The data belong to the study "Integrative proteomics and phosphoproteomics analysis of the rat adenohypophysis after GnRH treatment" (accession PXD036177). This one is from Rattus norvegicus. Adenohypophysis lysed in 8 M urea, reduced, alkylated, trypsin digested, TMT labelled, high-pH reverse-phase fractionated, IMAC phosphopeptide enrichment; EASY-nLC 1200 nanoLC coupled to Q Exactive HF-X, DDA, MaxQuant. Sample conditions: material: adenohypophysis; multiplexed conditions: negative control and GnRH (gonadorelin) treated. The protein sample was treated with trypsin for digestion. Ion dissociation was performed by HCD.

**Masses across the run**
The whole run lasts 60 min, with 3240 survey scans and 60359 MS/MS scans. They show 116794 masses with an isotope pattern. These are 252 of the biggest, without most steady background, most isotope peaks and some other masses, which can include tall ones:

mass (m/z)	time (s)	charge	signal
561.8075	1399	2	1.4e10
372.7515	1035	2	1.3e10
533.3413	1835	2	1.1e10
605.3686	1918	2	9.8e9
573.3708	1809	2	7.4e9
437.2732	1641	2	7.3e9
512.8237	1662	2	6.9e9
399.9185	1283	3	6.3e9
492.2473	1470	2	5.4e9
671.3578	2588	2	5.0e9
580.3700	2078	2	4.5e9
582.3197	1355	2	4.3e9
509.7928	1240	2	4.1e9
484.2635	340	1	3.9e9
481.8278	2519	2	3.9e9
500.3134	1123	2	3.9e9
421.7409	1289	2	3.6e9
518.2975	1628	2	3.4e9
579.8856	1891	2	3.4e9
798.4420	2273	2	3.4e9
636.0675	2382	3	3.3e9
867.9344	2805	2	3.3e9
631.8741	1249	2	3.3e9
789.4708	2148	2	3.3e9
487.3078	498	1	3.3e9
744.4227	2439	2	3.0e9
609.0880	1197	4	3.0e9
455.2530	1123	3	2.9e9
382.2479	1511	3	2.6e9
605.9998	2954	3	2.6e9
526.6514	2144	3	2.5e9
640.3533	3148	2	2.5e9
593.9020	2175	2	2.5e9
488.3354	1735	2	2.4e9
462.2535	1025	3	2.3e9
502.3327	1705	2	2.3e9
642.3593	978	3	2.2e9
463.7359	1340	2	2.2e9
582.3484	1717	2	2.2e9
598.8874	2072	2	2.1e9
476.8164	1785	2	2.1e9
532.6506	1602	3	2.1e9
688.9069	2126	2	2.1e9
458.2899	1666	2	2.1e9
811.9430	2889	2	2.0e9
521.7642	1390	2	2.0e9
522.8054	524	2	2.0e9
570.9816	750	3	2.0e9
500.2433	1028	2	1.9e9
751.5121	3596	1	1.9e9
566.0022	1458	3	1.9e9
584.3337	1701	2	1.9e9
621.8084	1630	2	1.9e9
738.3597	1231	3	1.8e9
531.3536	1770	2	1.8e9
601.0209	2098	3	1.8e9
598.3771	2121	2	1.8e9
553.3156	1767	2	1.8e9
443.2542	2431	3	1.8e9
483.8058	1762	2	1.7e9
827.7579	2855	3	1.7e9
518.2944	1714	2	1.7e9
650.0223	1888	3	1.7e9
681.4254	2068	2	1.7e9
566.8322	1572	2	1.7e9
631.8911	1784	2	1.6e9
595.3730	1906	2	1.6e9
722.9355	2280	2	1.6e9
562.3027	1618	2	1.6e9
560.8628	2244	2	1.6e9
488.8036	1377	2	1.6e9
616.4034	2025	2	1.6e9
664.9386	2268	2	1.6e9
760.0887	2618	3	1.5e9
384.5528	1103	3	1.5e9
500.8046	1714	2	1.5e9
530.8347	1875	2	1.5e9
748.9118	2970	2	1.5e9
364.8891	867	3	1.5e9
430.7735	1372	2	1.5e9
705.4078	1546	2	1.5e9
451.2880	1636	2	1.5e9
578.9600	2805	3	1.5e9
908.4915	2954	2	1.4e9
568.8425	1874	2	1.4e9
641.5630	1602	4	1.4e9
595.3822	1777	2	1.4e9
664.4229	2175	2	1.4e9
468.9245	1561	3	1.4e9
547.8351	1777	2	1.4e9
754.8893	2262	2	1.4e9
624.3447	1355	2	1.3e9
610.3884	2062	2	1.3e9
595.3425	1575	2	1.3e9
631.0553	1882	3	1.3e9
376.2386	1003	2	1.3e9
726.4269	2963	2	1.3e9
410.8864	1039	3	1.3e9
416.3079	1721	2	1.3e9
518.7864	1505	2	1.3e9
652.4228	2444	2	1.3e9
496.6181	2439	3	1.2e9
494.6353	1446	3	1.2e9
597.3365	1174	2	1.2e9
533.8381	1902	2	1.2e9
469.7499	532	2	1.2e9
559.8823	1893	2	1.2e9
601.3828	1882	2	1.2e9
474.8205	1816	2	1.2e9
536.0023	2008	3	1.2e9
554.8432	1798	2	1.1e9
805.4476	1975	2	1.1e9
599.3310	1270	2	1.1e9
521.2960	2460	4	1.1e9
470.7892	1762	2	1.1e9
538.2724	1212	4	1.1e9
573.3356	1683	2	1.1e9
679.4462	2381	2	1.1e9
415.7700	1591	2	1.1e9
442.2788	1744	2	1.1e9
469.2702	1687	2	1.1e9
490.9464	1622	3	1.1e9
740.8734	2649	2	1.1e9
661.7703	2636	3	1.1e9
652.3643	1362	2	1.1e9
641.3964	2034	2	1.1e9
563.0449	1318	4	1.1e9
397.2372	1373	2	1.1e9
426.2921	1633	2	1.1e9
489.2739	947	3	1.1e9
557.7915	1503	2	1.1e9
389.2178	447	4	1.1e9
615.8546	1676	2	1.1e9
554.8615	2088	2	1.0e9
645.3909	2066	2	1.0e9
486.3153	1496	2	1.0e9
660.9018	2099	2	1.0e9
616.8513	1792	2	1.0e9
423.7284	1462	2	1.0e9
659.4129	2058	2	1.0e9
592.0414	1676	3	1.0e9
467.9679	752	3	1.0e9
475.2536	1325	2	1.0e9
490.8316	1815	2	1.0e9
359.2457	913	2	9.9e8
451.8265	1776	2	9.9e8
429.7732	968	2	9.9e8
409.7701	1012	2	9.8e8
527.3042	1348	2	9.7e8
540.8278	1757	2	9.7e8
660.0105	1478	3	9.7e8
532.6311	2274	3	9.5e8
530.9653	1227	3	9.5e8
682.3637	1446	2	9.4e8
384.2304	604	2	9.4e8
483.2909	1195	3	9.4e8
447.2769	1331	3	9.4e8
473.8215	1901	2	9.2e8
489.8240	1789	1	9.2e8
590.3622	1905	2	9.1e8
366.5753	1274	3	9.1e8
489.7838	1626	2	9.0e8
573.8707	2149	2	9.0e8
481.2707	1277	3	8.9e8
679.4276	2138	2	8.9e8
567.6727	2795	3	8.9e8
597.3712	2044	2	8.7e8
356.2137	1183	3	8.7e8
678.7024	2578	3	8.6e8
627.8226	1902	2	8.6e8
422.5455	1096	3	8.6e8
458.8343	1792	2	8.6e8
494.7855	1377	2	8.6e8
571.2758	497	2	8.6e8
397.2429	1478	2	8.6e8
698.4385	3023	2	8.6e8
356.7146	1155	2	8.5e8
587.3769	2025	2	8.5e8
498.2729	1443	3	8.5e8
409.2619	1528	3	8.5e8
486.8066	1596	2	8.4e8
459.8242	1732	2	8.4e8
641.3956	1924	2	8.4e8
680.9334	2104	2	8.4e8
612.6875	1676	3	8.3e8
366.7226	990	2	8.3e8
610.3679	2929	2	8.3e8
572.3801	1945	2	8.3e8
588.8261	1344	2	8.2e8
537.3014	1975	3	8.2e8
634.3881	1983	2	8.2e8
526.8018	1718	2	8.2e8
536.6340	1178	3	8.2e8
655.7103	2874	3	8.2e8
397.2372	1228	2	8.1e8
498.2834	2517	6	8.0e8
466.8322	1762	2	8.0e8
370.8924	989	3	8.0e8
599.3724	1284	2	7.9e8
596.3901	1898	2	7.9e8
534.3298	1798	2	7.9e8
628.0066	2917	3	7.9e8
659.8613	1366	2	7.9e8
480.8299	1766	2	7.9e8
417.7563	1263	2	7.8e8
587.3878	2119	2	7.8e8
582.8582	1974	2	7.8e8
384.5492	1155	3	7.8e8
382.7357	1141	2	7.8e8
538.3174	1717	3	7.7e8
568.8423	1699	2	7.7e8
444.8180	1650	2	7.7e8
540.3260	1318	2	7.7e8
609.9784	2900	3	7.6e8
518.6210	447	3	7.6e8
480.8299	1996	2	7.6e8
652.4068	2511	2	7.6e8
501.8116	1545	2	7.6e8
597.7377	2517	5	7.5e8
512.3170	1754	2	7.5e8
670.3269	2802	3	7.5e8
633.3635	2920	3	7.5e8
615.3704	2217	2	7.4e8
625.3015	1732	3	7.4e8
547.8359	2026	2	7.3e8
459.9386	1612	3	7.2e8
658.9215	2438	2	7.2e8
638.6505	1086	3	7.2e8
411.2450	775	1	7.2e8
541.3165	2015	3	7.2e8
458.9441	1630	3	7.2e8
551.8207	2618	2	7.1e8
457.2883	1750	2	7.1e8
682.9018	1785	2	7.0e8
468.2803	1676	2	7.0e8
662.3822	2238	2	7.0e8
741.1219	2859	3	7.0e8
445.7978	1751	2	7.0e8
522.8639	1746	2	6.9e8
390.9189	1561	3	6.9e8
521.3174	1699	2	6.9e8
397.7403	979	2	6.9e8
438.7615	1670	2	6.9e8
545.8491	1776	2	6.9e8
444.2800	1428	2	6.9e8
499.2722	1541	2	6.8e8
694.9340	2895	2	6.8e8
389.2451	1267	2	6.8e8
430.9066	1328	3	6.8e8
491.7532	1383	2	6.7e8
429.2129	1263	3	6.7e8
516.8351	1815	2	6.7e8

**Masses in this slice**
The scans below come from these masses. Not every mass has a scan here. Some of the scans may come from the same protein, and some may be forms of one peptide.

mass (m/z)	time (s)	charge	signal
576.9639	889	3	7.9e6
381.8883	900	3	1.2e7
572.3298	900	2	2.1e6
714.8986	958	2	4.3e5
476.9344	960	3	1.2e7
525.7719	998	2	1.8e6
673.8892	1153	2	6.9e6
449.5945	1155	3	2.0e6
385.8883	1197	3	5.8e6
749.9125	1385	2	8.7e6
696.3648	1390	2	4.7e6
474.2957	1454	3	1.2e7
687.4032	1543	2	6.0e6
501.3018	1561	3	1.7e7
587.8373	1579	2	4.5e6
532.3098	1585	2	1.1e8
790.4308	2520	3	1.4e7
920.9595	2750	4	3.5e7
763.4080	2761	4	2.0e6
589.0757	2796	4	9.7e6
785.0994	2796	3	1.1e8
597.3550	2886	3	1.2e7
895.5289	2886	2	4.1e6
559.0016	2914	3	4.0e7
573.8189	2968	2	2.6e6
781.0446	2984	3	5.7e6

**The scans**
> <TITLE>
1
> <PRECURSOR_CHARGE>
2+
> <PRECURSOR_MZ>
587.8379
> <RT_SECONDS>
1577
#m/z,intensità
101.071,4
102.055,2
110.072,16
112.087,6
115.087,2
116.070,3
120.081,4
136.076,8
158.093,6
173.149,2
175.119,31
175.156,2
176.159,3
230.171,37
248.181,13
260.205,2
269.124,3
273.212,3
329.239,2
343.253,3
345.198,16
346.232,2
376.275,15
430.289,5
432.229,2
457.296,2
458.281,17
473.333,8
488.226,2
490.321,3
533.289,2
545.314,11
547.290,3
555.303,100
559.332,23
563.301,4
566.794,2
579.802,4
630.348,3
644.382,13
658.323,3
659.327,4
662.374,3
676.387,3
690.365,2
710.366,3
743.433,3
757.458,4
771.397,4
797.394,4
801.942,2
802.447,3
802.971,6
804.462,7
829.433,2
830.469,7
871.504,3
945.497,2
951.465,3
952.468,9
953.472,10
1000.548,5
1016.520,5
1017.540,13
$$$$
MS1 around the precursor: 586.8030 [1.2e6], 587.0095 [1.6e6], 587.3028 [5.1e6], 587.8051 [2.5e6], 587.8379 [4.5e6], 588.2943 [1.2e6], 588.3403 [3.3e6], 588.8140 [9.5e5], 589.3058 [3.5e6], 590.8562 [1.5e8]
Ion assignments: 175.12: y(1) +R; 630.35: y(5); 743.43: y(6) +L; 830.47: y(7) +S; 345.20: b(1) +(+229.16)-D; 432.23: b(2) +S; 545.31: b(3) +L; 644.38: b(4) +V; 757.46: b(5) +I; 871.50: b(6) +N; 1000.55: b(7) +E; 158.09: y(1)-NH3; 102.06: immonium E; 112.09: immonium R-NH3; 230.17: cleaved tag
Putative peptide: (+229.16)-DSLVINER
Certainty: 99%

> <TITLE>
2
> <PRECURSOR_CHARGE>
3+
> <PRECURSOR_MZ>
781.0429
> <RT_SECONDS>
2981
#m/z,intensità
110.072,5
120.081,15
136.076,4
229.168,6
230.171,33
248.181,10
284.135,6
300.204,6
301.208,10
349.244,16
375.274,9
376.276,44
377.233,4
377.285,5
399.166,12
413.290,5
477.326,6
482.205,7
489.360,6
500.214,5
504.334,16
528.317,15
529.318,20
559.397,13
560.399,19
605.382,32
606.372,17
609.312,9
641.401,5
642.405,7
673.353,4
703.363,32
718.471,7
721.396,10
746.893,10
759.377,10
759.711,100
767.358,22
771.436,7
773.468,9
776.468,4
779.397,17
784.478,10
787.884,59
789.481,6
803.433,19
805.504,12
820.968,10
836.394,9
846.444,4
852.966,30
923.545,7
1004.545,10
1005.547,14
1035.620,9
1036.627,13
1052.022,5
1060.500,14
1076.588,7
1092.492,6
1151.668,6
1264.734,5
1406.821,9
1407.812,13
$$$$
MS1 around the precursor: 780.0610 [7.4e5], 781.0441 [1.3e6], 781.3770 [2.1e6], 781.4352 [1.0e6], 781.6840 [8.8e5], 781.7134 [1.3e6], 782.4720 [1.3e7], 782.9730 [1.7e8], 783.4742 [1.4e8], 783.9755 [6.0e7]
Ion assignments: 376.28: y(1) +K(+229.16); 477.33: y(2) +T; 606.37: y(3) +E; 721.40: y(4) +D; 609.31: y(8)(2+); 787.88: y(11)(2+) +PME; 377.23: b(1) +(+229.16)-F; 767.36: b(4) +M(+15.99)QD; 836.39: y(12)-H2O(2+); 703.36: b(4)-CH4SO; 1060.50: b(7)-CH4SO; 349.24: a(1); 759.71: prec-CH4SO(3+); 120.08: immonium F; 230.17: cleaved tag
Putative peptide: (+229.16)-FM(+15.99)QDPMEIFVDDETK(+229.16) plus a sodium ion in place of a proton (+21.982 Da), site not determined
Certainty: 90%

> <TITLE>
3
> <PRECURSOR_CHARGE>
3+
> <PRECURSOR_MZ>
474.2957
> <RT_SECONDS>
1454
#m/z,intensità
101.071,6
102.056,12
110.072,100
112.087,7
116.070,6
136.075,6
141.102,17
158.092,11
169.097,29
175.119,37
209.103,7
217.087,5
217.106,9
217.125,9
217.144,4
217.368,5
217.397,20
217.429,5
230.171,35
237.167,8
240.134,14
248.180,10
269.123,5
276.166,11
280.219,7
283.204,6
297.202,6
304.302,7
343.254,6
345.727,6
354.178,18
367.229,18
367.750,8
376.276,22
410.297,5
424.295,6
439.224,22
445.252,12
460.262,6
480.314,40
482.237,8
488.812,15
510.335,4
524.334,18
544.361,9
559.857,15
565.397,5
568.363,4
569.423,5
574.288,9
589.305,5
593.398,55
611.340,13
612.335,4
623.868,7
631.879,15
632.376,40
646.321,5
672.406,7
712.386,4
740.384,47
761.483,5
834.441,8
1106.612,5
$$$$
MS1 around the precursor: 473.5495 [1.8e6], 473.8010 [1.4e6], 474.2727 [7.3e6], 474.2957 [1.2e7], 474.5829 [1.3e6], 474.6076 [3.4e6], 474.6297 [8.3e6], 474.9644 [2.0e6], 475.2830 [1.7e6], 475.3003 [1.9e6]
Ion assignments: 175.12: y(1) +R; 445.25: y(4) +AAQ; 574.29: y(5) +E; 834.44: y(7) +FI; 367.75: b(2)(2+) +(+229.16)-K(+229.16)F; 424.30: b(3)(2+) +I; 488.81: b(4)(2+) +E; 524.33: b(5)(2+) +A; 559.86: b(6)(2+) +A; 158.09: y(1)-NH3; 101.07: immonium Q; 102.06: immonium E; 112.09: immonium R-NH3; 230.17: cleaved tag
Putative peptide: (+229.16)-K(+229.16)FIEAAQR
Certainty: 99%

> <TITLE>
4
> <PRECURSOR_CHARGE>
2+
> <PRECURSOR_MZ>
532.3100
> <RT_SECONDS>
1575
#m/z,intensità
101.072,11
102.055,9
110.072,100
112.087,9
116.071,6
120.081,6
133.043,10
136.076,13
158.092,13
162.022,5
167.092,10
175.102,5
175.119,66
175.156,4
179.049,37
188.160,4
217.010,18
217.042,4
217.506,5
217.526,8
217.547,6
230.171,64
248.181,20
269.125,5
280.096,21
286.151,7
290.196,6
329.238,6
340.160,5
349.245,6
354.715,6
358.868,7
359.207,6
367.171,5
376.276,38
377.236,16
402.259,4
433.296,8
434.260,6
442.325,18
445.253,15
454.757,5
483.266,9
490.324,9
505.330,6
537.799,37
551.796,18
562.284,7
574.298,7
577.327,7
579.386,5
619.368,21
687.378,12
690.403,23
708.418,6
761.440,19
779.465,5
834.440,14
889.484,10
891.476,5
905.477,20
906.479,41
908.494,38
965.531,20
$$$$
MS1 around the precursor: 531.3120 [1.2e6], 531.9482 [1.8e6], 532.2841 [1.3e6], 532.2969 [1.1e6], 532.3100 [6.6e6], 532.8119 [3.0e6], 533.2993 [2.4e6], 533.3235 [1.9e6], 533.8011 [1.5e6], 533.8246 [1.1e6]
Against scan 3, this peptide measures about 357.26 Da lighter. Shared peaks include scan 3's y(1), y(4) and y(5).
Ion assignments: 175.12: y(1) +R; 445.25: y(4) +AAQ; 574.30: y(5) +E; 687.38: y(6) +I; 377.24: b(1) +(+229.16)-F; 490.32: b(2) +I; 619.37: b(3) +E; 690.40: b(4) +A; 761.44: b(5) +A; 889.48: b(6) +Q; 158.09: y(1)-NH3; 286.15: y(2)-NH3; 349.25: a(1); 101.07: immonium Q; 102.06: immonium E; 112.09: immonium R-NH3; 120.08: immonium F; 230.17: cleaved tag
Putative peptide: (+229.16)-FIEAAQR
Certainty: 99%

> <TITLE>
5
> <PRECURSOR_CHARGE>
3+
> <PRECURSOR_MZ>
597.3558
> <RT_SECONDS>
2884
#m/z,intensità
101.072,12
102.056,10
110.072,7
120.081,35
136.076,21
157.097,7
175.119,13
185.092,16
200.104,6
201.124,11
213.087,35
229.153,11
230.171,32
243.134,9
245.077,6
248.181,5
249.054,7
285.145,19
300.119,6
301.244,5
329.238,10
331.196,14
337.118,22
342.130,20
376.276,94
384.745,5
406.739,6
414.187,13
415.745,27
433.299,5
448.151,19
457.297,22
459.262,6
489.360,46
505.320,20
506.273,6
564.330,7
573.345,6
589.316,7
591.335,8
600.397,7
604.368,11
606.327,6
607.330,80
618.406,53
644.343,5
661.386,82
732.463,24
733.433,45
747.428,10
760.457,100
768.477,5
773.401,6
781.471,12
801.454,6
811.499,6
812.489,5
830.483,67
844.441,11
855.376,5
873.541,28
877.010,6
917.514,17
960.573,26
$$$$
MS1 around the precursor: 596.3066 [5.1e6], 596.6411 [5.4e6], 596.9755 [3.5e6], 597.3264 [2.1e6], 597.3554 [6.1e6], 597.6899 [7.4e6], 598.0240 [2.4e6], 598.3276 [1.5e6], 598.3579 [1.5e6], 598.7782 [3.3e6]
Ion assignments: 376.28: y(1) +K(+229.16); 489.36: y(2) +L; 618.41: y(3) +E; 733.43: y(4) +D; 830.48: y(5) +P; 415.75: y(5)(2+); 917.51: y(6) +S; 459.26: y(6)(2+); 329.24: b(1) +(+229.16)-V; 457.30: b(2) +Q; 604.37: b(3) +F; 661.39: b(4) +G; 760.46: b(5) +V; 873.54: b(6) +L; 960.57: b(7) +S; 600.40: y(3)-H2O; 406.74: y(5)-H2O(2+); 301.24: a(1); 732.46: a(5); 157.10: internal GV; 185.09: internal SP; 201.12: internal LS; 213.09: internal PD; 243.13: internal EL; 245.08: internal DE; 300.12: internal SPD; 342.13: internal PDE; 101.07: immonium Q; 102.06: immonium E; 120.08: immonium F; 230.17: cleaved tag
Putative peptide: (+229.16)-VQFGVLSPDELK(+229.16)
Certainty: 99%

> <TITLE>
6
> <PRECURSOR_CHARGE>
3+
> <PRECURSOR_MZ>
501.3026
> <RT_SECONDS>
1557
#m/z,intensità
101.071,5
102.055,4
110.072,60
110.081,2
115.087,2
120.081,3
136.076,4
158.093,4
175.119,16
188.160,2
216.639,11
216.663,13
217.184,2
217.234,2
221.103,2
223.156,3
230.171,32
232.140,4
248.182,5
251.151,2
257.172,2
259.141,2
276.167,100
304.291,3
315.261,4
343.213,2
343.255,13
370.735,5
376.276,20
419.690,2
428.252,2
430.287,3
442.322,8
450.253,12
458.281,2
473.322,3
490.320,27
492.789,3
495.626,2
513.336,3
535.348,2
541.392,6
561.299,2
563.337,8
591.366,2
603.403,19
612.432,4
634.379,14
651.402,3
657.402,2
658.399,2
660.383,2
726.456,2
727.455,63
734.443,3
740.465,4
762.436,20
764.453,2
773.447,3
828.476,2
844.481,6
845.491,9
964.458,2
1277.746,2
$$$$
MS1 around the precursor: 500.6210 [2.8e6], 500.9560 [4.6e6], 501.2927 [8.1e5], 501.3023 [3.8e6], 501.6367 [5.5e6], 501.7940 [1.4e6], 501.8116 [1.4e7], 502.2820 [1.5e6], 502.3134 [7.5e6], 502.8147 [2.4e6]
Ion assignments: 376.28: y(1) +K(+229.16); 490.32: y(2) +N; 603.40: y(3) +L; 740.47: y(4) +H; 370.74: y(4)(2+); 450.25: b(2) +(+229.16)-GY; 563.34: b(3) +I; 634.38: b(4) +A; 762.44: b(5) +Q; 535.35: a(3); 734.44: a(5); 495.63: prec-NH3(3+); 101.07: immonium Q; 110.07: immonium H; 136.08: immonium Y; 230.17: cleaved tag
Putative peptide: (+229.16)-GYIAQHLNK(+229.16)
Certainty: 99%

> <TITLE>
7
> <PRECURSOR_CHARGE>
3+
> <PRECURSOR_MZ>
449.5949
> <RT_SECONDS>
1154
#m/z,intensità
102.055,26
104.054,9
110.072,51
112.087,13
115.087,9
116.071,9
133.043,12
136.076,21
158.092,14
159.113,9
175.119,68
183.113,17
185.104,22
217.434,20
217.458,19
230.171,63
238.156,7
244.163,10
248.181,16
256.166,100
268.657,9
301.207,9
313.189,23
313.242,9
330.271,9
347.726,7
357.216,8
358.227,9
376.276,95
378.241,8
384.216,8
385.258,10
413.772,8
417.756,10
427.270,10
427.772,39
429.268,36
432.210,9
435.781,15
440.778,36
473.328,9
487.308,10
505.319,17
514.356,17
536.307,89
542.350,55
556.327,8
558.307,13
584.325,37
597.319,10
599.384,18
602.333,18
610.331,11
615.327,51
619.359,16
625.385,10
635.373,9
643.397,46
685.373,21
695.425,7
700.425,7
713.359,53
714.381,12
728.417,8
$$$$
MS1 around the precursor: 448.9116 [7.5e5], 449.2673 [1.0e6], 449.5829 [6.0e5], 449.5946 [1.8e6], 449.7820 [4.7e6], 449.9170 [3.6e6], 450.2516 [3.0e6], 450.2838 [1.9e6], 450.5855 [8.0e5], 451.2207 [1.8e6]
Ion assignments: 376.28: y(1) +K(+229.16); 505.32: y(2) +E; 619.36: y(3) +N; 358.23: b(1) +(+229.16)-Q; 429.27: b(2) +A; 558.31: b(3) +E; 615.33: b(4) +G; 728.42: b(5) +L; 487.31: y(2)-H2O; 602.33: y(3)-NH3; 597.32: b(4)-H2O; 102.06: immonium E; 230.17: cleaved tag
Putative peptide: (+229.16)-QAEGLNEK(+229.16)
Certainty: 99%

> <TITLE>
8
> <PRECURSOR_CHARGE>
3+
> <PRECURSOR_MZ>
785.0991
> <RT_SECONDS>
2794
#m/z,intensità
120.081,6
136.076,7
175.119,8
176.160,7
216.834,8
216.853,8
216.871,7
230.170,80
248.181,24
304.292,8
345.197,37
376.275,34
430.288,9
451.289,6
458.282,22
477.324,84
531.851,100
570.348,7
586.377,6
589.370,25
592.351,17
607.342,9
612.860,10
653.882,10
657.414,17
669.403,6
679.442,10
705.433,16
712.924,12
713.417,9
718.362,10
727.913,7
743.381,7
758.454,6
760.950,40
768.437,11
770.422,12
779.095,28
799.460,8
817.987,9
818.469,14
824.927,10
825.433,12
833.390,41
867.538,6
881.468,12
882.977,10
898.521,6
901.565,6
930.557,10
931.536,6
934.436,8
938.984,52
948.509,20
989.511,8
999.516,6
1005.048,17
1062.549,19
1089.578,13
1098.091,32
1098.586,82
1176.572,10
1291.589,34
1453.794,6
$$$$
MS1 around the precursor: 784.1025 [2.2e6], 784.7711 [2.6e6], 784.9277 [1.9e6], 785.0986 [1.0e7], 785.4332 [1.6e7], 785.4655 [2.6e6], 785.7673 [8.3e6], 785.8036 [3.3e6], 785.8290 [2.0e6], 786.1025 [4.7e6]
Ion assignments: 376.28: y(1) +K(+229.16); 477.32: y(2) +T; 592.35: y(3) +D; 705.43: y(4) +L; 531.85: y(5)(2+) +K(+229.16); 589.37: y(6)(2+) +D; 653.88: y(7)(2+) +E; 760.95: y(9)(2+) +TI; 818.47: y(10)(2+) +D; 882.98: y(11)(2+) +E; 948.51: y(12)(2+) +M; 1005.05: y(13)(2+) +I; 345.20: b(1) +(+229.16)-D; 458.28: b(2) +I; 718.36: b(4) +ME; 833.39: b(5) +D; 934.44: b(6) +T; 1176.57: b(8) +IE; 1291.59: b(9) +D; 824.93: b(10)(2+) +K(+229.16); 881.47: b(11)(2+) +L; 938.98: b(12)(2+) +D; 989.51: b(13)(2+) +T; 430.29: a(2); 779.10: prec-H2O(3+); 586.38: internal DK(+229.16)L; 230.17: cleaved tag; 825.43: b(10)(2+) isotope
Putative peptide: (+229.16)-DIMEDTIEDK(+229.16)LDTK(+229.16)
Certainty: 99%

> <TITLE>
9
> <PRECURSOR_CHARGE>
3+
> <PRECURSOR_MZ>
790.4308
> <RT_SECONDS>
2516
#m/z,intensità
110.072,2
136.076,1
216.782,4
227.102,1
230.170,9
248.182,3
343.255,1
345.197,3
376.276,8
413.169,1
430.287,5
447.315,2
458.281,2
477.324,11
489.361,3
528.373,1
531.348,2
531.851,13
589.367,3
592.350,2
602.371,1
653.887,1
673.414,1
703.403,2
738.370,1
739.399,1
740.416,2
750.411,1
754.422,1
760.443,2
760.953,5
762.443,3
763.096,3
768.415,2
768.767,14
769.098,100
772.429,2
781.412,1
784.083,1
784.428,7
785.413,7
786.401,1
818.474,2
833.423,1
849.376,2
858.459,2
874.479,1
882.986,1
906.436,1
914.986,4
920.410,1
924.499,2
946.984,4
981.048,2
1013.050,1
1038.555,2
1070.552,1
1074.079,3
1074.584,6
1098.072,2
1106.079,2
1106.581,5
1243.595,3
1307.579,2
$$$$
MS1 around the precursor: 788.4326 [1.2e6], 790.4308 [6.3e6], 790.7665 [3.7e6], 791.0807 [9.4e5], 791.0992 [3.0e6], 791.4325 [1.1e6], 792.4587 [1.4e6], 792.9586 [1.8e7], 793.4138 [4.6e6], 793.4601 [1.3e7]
Compared with scan 8, this peptide measures about 16.00 Da heavier. Recurring here: that scan's y(2), y(3), y(5)(2+), y(6)(2+), y(7)(2+), y(9)(2+), y(10)(2+) and y(11)(2+). Shifted by that mass, divided by the ion's charge: scan 8's b(5) to 849.38, b(9) to 1307.58, b(12)(2+) to 946.98, y(13)(2+) to 1013.05.
Ion assignments: 376.28: y(1) +K(+229.16); 477.32: y(2) +T; 592.35: y(3) +D; 531.85: y(5)(2+) +K(+229.16)L; 589.37: y(6)(2+) +D; 653.89: y(7)(2+) +E; 760.95: y(9)(2+) +TI; 818.47: y(10)(2+) +D; 882.99: y(11)(2+) +E; 1013.05: y(13)(2+) +IM(+15.99); 345.20: b(1) +(+229.16)-D; 458.28: b(2) +I; 849.38: b(5) +M(+15.99)ED; 1307.58: b(9); 946.98: b(12)(2+) +K(+229.16)LD; 874.48: y(11)-NH3(2+); 981.05: y(13)-CH4SO(2+); 1243.60: b(9)-CH4SO; 430.29: a(2); 769.10: prec-CH4SO(3+); 784.43: prec-H2O(3+); 230.17: cleaved tag
Putative peptide: (+229.16)-DIM(+15.99)EDTIEDK(+229.16)LDTK(+229.16)
Certainty: 99%

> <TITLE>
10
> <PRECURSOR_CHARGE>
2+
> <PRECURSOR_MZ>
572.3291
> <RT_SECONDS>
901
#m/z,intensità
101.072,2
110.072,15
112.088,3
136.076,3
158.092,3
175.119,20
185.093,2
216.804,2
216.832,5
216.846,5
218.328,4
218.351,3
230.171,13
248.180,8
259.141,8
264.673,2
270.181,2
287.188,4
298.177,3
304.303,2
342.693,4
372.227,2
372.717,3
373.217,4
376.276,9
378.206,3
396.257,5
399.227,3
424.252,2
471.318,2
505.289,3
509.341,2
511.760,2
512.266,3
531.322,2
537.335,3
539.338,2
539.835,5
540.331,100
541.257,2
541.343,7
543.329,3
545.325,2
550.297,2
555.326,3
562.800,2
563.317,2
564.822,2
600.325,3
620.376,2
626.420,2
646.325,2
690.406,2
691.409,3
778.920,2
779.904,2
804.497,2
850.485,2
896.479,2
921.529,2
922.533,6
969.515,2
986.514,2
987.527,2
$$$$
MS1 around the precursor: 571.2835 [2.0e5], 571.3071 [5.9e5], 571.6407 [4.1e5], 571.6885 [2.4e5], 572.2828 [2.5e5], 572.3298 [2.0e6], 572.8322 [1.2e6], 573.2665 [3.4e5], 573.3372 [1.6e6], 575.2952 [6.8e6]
Ion assignments: 175.12: y(1) +R; 287.19: b(1) +(+229.16)-G; 424.25: b(2) +H; 537.34: b(3) +L; 342.69: b(4)(2+) +M(+15.99); 378.21: b(5)(2+) +A; 158.09: y(1)-NH3; 259.14: y(2)-NH3; 372.23: y(3)-NH3; 543.33: y(5)-CH4SO; 620.38: b(4)-CH4SO; 691.41: b(5)-CH4SO; 804.50: b(6)-CH4SO; 850.49: b(6)-H2O; 396.26: a(2); 509.34: a(3); 540.33: prec-CH4SO(2+); 563.32: prec-H2O(2+); 110.07: immonium H; 112.09: immonium R-NH3; 230.17: cleaved tag
Putative peptide: (+229.16)-GHLM(+15.99)AITR
Certainty: 99%

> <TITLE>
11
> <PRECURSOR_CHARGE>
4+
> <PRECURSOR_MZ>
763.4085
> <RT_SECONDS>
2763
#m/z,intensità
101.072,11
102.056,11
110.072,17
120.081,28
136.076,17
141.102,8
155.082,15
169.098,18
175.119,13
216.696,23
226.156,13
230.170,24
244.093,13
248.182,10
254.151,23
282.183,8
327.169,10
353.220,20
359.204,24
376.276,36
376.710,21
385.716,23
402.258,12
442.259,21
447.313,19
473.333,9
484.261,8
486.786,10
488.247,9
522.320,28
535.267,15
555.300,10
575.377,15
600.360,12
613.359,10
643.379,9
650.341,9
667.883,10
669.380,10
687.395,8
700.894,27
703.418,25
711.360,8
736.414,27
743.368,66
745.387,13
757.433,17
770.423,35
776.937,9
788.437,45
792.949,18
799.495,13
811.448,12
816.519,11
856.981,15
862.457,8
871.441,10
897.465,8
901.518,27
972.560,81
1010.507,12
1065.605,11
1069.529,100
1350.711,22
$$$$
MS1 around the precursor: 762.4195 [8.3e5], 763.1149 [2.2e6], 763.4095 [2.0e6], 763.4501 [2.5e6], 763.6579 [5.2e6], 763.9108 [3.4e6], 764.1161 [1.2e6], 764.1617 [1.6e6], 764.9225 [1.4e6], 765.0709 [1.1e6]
Ion assignments: 175.12: y(1) +R; 743.37: y(7); 871.44: y(8) +Q; 1069.53: y(10) +PT; 535.27: y(10)(2+); 1350.71: y(13) +PAL; 402.26: b(2) +(+229.16)-TA; 600.36: b(4) +PT; 687.40: b(5) +S; 788.44: b(6) +T; 901.52: b(7) +I; 972.56: b(8) +A; 669.38: b(5)-H2O; 770.42: b(6)-H2O; 254.15: internal PGV; 282.18: internal IAP; 327.17: internal PTQ; 353.22: internal PGVV; 484.26: internal PGVVM; 555.30: internal PGVVMA; 101.07: immonium Q; 102.06: immonium E; 230.17: cleaved tag
Putative peptide: (+229.16)-TAPTSTIAPGVVMASSPALPTQPAEEAAR
Certainty: 90%

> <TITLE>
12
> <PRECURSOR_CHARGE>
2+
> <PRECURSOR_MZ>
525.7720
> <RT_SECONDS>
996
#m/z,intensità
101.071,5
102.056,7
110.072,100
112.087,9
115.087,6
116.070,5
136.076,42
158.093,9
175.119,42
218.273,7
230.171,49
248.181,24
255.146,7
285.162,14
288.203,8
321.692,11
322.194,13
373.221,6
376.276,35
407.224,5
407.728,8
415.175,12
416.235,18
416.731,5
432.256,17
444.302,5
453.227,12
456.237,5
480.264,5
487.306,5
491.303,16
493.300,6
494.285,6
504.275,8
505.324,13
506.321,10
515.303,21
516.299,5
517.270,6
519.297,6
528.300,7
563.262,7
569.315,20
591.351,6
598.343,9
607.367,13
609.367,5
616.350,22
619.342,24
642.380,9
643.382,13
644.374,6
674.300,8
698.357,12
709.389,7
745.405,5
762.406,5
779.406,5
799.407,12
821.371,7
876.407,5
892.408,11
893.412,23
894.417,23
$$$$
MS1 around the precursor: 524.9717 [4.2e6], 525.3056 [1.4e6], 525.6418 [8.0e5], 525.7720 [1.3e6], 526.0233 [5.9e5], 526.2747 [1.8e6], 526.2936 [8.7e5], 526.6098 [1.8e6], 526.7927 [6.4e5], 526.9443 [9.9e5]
Ion assignments: 175.12: y(1) +R; 674.30: y(6); 619.34: b(4); 876.41: b(6) +PC(+57.02); 158.09: y(1)-NH3; 415.18: y(3)-NH3; 101.07: immonium Q; 112.09: immonium R-NH3; 230.17: cleaved tag
Putative peptide: (+229.16)-FGGQPC(+57.02)R
Certainty: 85%
Close rivals: anything else (prob. 15%)

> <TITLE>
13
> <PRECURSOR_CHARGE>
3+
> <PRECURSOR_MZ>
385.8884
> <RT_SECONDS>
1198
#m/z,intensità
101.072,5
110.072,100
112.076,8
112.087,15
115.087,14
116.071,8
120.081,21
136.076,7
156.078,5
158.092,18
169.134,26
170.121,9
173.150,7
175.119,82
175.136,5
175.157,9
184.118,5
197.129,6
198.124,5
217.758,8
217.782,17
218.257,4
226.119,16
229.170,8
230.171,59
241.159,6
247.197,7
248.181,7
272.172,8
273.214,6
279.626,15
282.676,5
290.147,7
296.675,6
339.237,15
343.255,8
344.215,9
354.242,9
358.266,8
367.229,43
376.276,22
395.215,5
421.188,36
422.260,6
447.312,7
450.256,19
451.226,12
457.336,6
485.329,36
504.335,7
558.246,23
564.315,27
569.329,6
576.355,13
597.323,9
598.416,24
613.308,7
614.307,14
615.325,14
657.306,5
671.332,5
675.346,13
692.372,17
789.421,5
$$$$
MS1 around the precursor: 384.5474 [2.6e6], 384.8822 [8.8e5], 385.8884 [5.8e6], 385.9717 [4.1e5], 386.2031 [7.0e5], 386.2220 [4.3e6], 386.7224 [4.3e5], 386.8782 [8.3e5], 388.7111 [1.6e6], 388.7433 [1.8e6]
Ion assignments: 175.12: y(1) +R; 451.23: y(3) +FE; 226.12: y(3)(2+); 564.32: y(4) +L; 692.37: y(5) +Q; 789.42: y(6) +P; 395.22: y(6)(2+); 367.23: b(1) +(+229.16)-H; 184.12: b(1)(2+); 296.68: b(3)(2+) +PQ; 158.09: y(1)-NH3; 675.35: y(5)-NH3; 344.22: b(4)-H2O(2+); 339.24: a(1); 101.07: immonium Q; 110.07: immonium H; 112.09: immonium R-NH3; 120.08: immonium F; 230.17: cleaved tag
Putative peptide: (+229.16)-HPQLFER
Certainty: 98%

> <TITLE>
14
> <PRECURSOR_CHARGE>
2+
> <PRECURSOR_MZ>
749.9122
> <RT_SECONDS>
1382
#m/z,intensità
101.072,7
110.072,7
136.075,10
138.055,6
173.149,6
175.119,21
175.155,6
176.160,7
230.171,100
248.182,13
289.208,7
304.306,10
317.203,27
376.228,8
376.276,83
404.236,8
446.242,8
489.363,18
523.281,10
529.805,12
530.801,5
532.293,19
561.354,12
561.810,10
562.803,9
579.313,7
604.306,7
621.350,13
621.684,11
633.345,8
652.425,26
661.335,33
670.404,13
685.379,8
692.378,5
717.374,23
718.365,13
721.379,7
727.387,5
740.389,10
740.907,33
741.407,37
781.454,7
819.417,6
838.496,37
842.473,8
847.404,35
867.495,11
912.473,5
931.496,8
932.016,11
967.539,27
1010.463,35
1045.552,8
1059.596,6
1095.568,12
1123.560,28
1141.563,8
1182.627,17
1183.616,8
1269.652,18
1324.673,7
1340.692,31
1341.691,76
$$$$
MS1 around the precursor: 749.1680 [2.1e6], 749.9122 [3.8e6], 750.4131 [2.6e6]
Ion assignments: 376.28: y(1) +K(+229.16); 489.36: y(2) +I; 652.43: y(3) +Y; 781.45: y(4) +E; 838.50: y(5) +G; 967.54: y(6) +E; 1182.63: y(8) +SQ; 317.20: b(1) +(+229.16)-S; 404.24: b(2) +S; 532.29: b(3) +Q; 661.34: b(4) +E; 718.37: b(5) +G; 847.40: b(6) +E; 1010.46: b(7) +Y; 1123.56: b(8) +I; 289.21: a(1); 633.35: a(4); 740.91: prec-H2O(2+); 741.41: prec-NH3(2+); 101.07: immonium Q; 136.08: immonium Y; 230.17: cleaved tag
Putative peptide: (+229.16)-SSQEGEYIK(+229.16)
Certainty: 99%

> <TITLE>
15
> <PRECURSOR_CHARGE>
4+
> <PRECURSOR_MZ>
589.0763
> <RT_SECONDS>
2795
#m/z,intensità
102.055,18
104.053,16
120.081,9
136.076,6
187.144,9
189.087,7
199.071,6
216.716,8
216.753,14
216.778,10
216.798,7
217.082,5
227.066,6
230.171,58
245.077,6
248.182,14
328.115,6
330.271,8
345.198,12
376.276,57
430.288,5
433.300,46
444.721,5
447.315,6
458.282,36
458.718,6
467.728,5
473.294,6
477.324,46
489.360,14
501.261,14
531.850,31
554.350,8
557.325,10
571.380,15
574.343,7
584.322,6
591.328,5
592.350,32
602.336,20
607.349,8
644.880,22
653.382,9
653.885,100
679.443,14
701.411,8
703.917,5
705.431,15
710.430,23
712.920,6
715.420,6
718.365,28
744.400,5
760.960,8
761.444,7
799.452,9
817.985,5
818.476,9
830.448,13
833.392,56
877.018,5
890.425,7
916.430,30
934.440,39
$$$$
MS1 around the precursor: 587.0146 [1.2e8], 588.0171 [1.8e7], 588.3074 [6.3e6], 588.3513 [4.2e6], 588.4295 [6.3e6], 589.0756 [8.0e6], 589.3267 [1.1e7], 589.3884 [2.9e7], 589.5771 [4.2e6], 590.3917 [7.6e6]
The same neutral mass as scan 8, at another charge and at about the same time. Shared peaks include that scan's b(5), b(6), y(1), y(2), y(3), y(4), y(5)(2+) and y(7)(2+).
Ion assignments: 376.28: y(1) +K(+229.16); 477.32: y(2) +T; 592.35: y(3) +D; 705.43: y(4) +L; 531.85: y(5)(2+) +K(+229.16); 653.89: y(7)(2+) +ED; 710.43: y(8)(2+) +I; 345.20: b(1) +(+229.16)-D; 458.28: b(2) +I; 718.37: b(4) +ME; 833.39: b(5) +D; 934.44: b(6) +T; 574.34: y(3)-H2O; 644.88: y(7)-H2O(2+); 916.43: b(6)-H2O; 430.29: a(2); 189.09: internal DT-CO; 199.07: internal DT-H2O; 217.08: internal DT; 227.07: internal ED-H2O; 245.08: internal ED; 473.29: internal DK(+229.16); 584.32: internal EDK(+229.16)-H2O; 602.34: internal EDK(+229.16); 715.42: internal IEDK(+229.16); 102.06: immonium E; 104.05: immonium M; 230.17: cleaved tag
Putative peptide: (+229.16)-DIMEDTIEDK(+229.16)LDTK(+229.16)
Certainty: 99%

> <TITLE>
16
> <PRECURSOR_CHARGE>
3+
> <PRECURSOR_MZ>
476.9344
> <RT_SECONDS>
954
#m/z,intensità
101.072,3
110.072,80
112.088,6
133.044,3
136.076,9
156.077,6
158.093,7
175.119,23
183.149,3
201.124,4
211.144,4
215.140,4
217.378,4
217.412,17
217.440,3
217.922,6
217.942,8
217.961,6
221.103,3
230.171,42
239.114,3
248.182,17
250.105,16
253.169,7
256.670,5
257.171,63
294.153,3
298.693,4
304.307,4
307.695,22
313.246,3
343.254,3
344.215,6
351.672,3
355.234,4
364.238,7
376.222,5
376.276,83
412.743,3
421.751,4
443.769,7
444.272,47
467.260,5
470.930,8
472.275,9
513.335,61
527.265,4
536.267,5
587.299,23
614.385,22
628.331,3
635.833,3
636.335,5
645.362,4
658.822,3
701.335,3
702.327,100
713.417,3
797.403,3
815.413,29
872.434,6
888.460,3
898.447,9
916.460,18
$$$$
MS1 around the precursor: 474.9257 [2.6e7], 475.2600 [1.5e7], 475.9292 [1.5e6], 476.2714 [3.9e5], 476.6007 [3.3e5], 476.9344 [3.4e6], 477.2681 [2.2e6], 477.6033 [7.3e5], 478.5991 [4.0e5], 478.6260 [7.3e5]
Ion assignments: 376.28: y(1) +K(+229.16); 513.34: y(2) +H; 257.17: y(2)(2+); 614.39: y(3) +T; 307.70: y(3)(2+); 364.24: y(4)(2+) +L; 421.75: y(5)(2+) +D; 344.22: b(1) +(+229.16)-N; 472.28: b(2) +Q; 587.30: b(3) +D; 702.33: b(4) +D; 815.41: b(5) +L; 916.46: b(6) +T; 527.27: b(7)(2+) +H; 298.69: y(3)-H2O(2+); 355.23: y(4)-H2O(2+); 412.74: y(5)-H2O(2+); 797.40: b(5)-H2O; 898.45: b(6)-H2O; 888.46: a(6); 470.93: prec-H2O(3+); 215.14: internal LT; 221.10: internal TH-H2O; 239.11: internal TH; 101.07: immonium Q; 110.07: immonium H; 230.17: cleaved tag
Putative peptide: (+229.16)-NQDDLTHK(+229.16)
Certainty: 99%

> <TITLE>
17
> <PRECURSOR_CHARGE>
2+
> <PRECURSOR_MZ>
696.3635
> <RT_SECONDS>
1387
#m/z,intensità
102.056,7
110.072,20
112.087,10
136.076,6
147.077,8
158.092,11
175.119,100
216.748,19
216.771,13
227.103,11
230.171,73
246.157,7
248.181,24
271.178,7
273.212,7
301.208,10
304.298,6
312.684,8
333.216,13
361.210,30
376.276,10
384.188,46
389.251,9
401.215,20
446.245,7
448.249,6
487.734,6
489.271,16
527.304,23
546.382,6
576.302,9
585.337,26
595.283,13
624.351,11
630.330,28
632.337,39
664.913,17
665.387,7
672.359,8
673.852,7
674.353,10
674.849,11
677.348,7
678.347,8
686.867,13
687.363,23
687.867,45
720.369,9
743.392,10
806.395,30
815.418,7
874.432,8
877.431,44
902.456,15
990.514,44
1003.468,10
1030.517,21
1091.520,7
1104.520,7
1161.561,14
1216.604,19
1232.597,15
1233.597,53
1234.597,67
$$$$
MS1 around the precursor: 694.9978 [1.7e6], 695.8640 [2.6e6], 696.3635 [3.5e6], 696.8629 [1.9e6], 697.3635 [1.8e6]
Ion assignments: 175.12: y(1) +R; 389.25: y(3) +TL; 720.37: y(6) +AME; 1091.52: y(9) +NQE; 301.21: b(1) +(+229.16)-A; 672.36: b(4) +NQE; 743.39: b(5) +A; 874.43: b(6) +M; 1003.47: b(7) +E; 1104.52: b(8) +T; 158.09: y(1)-NH3; 271.18: y(2)-NH3; 273.21: a(1); 687.36: prec-H2O(2+); 102.06: immonium E; 112.09: immonium R-NH3; 230.17: cleaved tag
Putative peptide: (+229.16)-ANQEAMETLR
Certainty: 90%
Another precursor seems to contribute: (+229.16)-MQSTEALPER, 2+, precursor 695.86. Ions: 401.22: y(3); 489.27: b(2); 576.30: b(3); 585.34: y(5); 677.35: b(4); 806.40: b(5); 877.43: b(6); 902.46: y(8); 990.51: b(7); 1030.52: y(9); 1216.60: b(9)

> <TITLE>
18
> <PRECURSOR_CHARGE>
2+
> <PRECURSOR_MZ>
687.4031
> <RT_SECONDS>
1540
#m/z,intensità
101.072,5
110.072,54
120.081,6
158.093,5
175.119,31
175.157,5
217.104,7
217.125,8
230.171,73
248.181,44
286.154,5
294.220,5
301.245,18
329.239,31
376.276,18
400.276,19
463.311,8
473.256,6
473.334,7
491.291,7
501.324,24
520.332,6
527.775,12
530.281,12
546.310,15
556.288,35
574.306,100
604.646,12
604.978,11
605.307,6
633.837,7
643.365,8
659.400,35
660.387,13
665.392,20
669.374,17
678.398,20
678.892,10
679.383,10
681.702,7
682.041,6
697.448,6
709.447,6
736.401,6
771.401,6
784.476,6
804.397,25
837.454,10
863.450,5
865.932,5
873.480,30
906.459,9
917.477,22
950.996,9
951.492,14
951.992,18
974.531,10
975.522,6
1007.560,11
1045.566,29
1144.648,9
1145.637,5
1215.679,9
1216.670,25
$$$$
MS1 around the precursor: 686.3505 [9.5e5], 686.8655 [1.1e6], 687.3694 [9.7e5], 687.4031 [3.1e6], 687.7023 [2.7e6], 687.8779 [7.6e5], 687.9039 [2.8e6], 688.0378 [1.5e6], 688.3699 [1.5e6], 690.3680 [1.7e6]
Ion assignments: 175.12: y(1) +R; 873.48: y(8); 974.53: y(9) +T; 1045.57: y(10) +A; 329.24: b(1) +(+229.16)-V; 400.28: b(2) +A; 501.32: b(3) +T; 697.45: b(5) +PV; 784.48: b(6) +S; 158.09: y(1)-NH3; 286.15: y(2)-NH3; 301.25: a(1); 473.33: a(3); 678.40: prec-H2O(2+); 678.89: prec-NH3(2+); 101.07: immonium Q; 230.17: cleaved tag
Putative peptide: (+229.16)-VATPVSVTSQR
Certainty: 99%

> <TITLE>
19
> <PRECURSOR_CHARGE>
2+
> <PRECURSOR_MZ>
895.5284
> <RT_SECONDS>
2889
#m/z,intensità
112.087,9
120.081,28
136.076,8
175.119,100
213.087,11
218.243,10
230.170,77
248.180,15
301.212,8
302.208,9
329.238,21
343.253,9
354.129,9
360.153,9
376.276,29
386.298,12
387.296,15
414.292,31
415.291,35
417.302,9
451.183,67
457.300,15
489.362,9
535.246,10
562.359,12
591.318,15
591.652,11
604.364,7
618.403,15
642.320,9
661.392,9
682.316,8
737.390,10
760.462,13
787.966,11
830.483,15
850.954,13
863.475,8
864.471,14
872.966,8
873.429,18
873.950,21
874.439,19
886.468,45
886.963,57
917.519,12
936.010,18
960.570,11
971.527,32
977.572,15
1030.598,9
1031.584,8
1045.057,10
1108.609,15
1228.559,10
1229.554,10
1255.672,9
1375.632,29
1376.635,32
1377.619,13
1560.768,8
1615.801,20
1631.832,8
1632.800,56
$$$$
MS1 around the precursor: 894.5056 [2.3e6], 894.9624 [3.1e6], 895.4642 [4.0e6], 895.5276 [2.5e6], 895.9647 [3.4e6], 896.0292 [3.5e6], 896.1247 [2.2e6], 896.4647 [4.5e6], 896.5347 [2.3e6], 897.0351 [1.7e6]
Same neutral mass as scan 5, at another charge and at about the same time. Shared peaks include scan 5's b(4), b(5), b(7), y(1), y(2), y(3), y(5) and y(6).
Ion assignments: 376.28: y(1) +K(+229.16); 489.36: y(2) +L; 618.40: y(3) +E; 830.48: y(5) +PD; 917.52: y(6) +S; 1030.60: y(7) +L; 329.24: b(1) +(+229.16)-V; 457.30: b(2) +Q; 604.36: b(3) +F; 661.39: b(4) +G; 760.46: b(5) +V; 960.57: b(7) +LS; 120.08: immonium F; 230.17: cleaved tag
Putative peptide: (+229.16)-VQFGVLSPDELK(+229.16)
Certainty: 99%

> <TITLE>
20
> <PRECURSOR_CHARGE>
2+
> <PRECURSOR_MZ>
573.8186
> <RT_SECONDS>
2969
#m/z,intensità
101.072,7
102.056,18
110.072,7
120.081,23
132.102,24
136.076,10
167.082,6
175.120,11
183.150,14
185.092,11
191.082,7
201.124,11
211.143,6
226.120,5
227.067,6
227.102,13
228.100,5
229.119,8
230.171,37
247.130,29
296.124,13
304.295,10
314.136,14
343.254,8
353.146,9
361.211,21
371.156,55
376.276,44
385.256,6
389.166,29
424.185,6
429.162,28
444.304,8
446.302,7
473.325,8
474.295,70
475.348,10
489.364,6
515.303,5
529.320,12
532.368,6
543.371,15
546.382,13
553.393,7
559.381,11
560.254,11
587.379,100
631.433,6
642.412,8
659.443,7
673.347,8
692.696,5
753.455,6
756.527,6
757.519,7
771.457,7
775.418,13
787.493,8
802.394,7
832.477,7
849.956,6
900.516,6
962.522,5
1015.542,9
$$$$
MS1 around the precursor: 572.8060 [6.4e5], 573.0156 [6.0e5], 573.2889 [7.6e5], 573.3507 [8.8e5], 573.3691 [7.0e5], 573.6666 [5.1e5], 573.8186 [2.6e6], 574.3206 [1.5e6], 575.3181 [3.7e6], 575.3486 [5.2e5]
Ion assignments: 132.10: y(1) +L; 247.13: y(2) +D; 560.25: y(5) +PSE; 673.35: y(6) +I; 361.21: b(1) +(+229.16)-M; 474.30: b(2) +L; 587.38: b(3) +I; 771.46: b(5) +PS; 900.52: b(6) +E; 1015.54: b(7) +D; 229.12: y(2)-H2O; 753.46: b(5)-H2O; 446.30: a(2); 559.38: a(3); 296.12: internal PSE-H2O; 314.14: internal PSE; 429.16: internal PSED; 102.06: immonium E; 230.17: cleaved tag
Putative peptide: (+229.16)-MLIPSEDL
Certainty: 99%

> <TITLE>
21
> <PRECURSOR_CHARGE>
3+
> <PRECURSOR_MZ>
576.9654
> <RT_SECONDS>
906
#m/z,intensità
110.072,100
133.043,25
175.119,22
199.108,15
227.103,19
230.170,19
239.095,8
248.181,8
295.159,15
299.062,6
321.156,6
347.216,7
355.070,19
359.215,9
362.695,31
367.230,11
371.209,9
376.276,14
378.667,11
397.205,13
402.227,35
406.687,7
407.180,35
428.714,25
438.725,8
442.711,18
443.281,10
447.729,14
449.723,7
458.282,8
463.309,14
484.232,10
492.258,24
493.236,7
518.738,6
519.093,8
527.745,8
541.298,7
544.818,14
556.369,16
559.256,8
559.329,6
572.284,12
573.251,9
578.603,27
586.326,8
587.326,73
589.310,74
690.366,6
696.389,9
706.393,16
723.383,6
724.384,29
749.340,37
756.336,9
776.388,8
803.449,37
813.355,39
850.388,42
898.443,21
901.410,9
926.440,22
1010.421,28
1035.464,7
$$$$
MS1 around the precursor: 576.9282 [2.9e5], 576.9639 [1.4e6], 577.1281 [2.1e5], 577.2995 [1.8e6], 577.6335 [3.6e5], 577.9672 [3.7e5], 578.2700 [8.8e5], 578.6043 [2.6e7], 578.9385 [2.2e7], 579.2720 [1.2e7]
Ion assignments: 376.28: y(1) +K(+229.16); 463.31: y(2) +S; 706.39: y(4) +EN; 803.45: y(5) +P; 402.23: y(5)(2+); 367.23: b(1) +(+229.16)-H; 321.16: b(3)(2+) +C(+57.02)N; 756.34: b(4) +N(+0.98); 378.67: b(4)(2+); 813.36: b(5) +G; 407.18: b(5)(2+); 926.44: b(6) +I; 898.44: a(6); 110.07: immonium H; 133.04: immonium C(cam); 230.17: cleaved tag
Putative peptide: (+229.16)-HC(+57.02)NN(+0.98)GIPENSK(+229.16)
Certainty: 95%

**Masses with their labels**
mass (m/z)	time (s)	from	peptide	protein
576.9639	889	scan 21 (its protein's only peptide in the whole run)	(+229.16)-HC(+57.02)NN(+0.98)GIPENSK(+229.16)	Niban2 (rests on one peptide)
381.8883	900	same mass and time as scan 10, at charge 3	(+229.16)-GHLM(+15.99)AITR	Polr2a
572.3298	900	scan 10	(+229.16)-GHLM(+15.99)AITR	Polr2a
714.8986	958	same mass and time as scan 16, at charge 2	(+229.16)-NQDDLTHK(+229.16)	Polr2a
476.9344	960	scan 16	(+229.16)-NQDDLTHK(+229.16)	Polr2a
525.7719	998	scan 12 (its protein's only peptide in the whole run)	(+229.16)-FGGQPC(+57.02)R	Fam53b (rests on one peptide)
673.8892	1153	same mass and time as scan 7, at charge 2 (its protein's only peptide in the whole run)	(+229.16)-QAEGLNEK(+229.16)	Recql (rests on one peptide)
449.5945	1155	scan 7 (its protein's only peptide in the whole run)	(+229.16)-QAEGLNEK(+229.16)	Recql (rests on one peptide)
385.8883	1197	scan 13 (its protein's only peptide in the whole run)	(+229.16)-HPQLFER	Chd9 (rests on one peptide)
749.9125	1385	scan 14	(+229.16)-SSQEGEYIK(+229.16)	Eml4
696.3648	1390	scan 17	(+229.16)-ANQEAMETLR	Pard3
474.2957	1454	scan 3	(+229.16)-K(+229.16)FIEAAQR	Cops4
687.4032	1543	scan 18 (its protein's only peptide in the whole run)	(+229.16)-VATPVSVTSQR	Taf9b (rests on one peptide)
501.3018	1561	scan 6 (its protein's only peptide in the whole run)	(+229.16)-GYIAQHLNK(+229.16)	Ndufaf5 (rests on one peptide)
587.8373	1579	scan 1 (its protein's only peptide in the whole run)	(+229.16)-DSLVINER	Setd2 (rests on one peptide)
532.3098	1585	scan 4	(+229.16)-FIEAAQR	Cops4
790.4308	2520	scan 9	(+229.16)-DIM(+15.99)EDTIEDK(+229.16)LDTK(+229.16)	Stxbp1
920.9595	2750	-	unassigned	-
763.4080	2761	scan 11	(+229.16)-TAPTSTIAPGVVMASSPALPTQPAEEAAR	Creb1
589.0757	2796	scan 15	(+229.16)-DIMEDTIEDK(+229.16)LDTK(+229.16)	Stxbp1
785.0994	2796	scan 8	(+229.16)-DIMEDTIEDK(+229.16)LDTK(+229.16)	Stxbp1
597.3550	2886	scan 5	(+229.16)-VQFGVLSPDELK(+229.16)	Polr2a
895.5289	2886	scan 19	(+229.16)-VQFGVLSPDELK(+229.16)	Polr2a
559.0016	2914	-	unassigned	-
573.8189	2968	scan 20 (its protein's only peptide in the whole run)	(+229.16)-MLIPSEDL	Tmem184a (rests on one peptide)
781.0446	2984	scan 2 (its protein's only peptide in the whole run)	(+229.16)-FM(+15.99)QDPMEIFVDDETK(+229.16) + a sodium ion in place of a proton (+21.982 Da) (site open)	Ddx39b (rests on one peptide)

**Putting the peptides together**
- Scans 3 and 4: 2 peptides of COP9 signalosome complex subunit 4 (Cops4, Q68FS2). These scans cover residues 200-207 of its 406 residues.
- Scans 5, 10, 16 and 19: 3 peptides of DNA-directed RNA polymerase subunit (Polr2a, D4A5A6). These scans cover residues 21-32, 272-279 and 1409-1416 of its 1970 residues.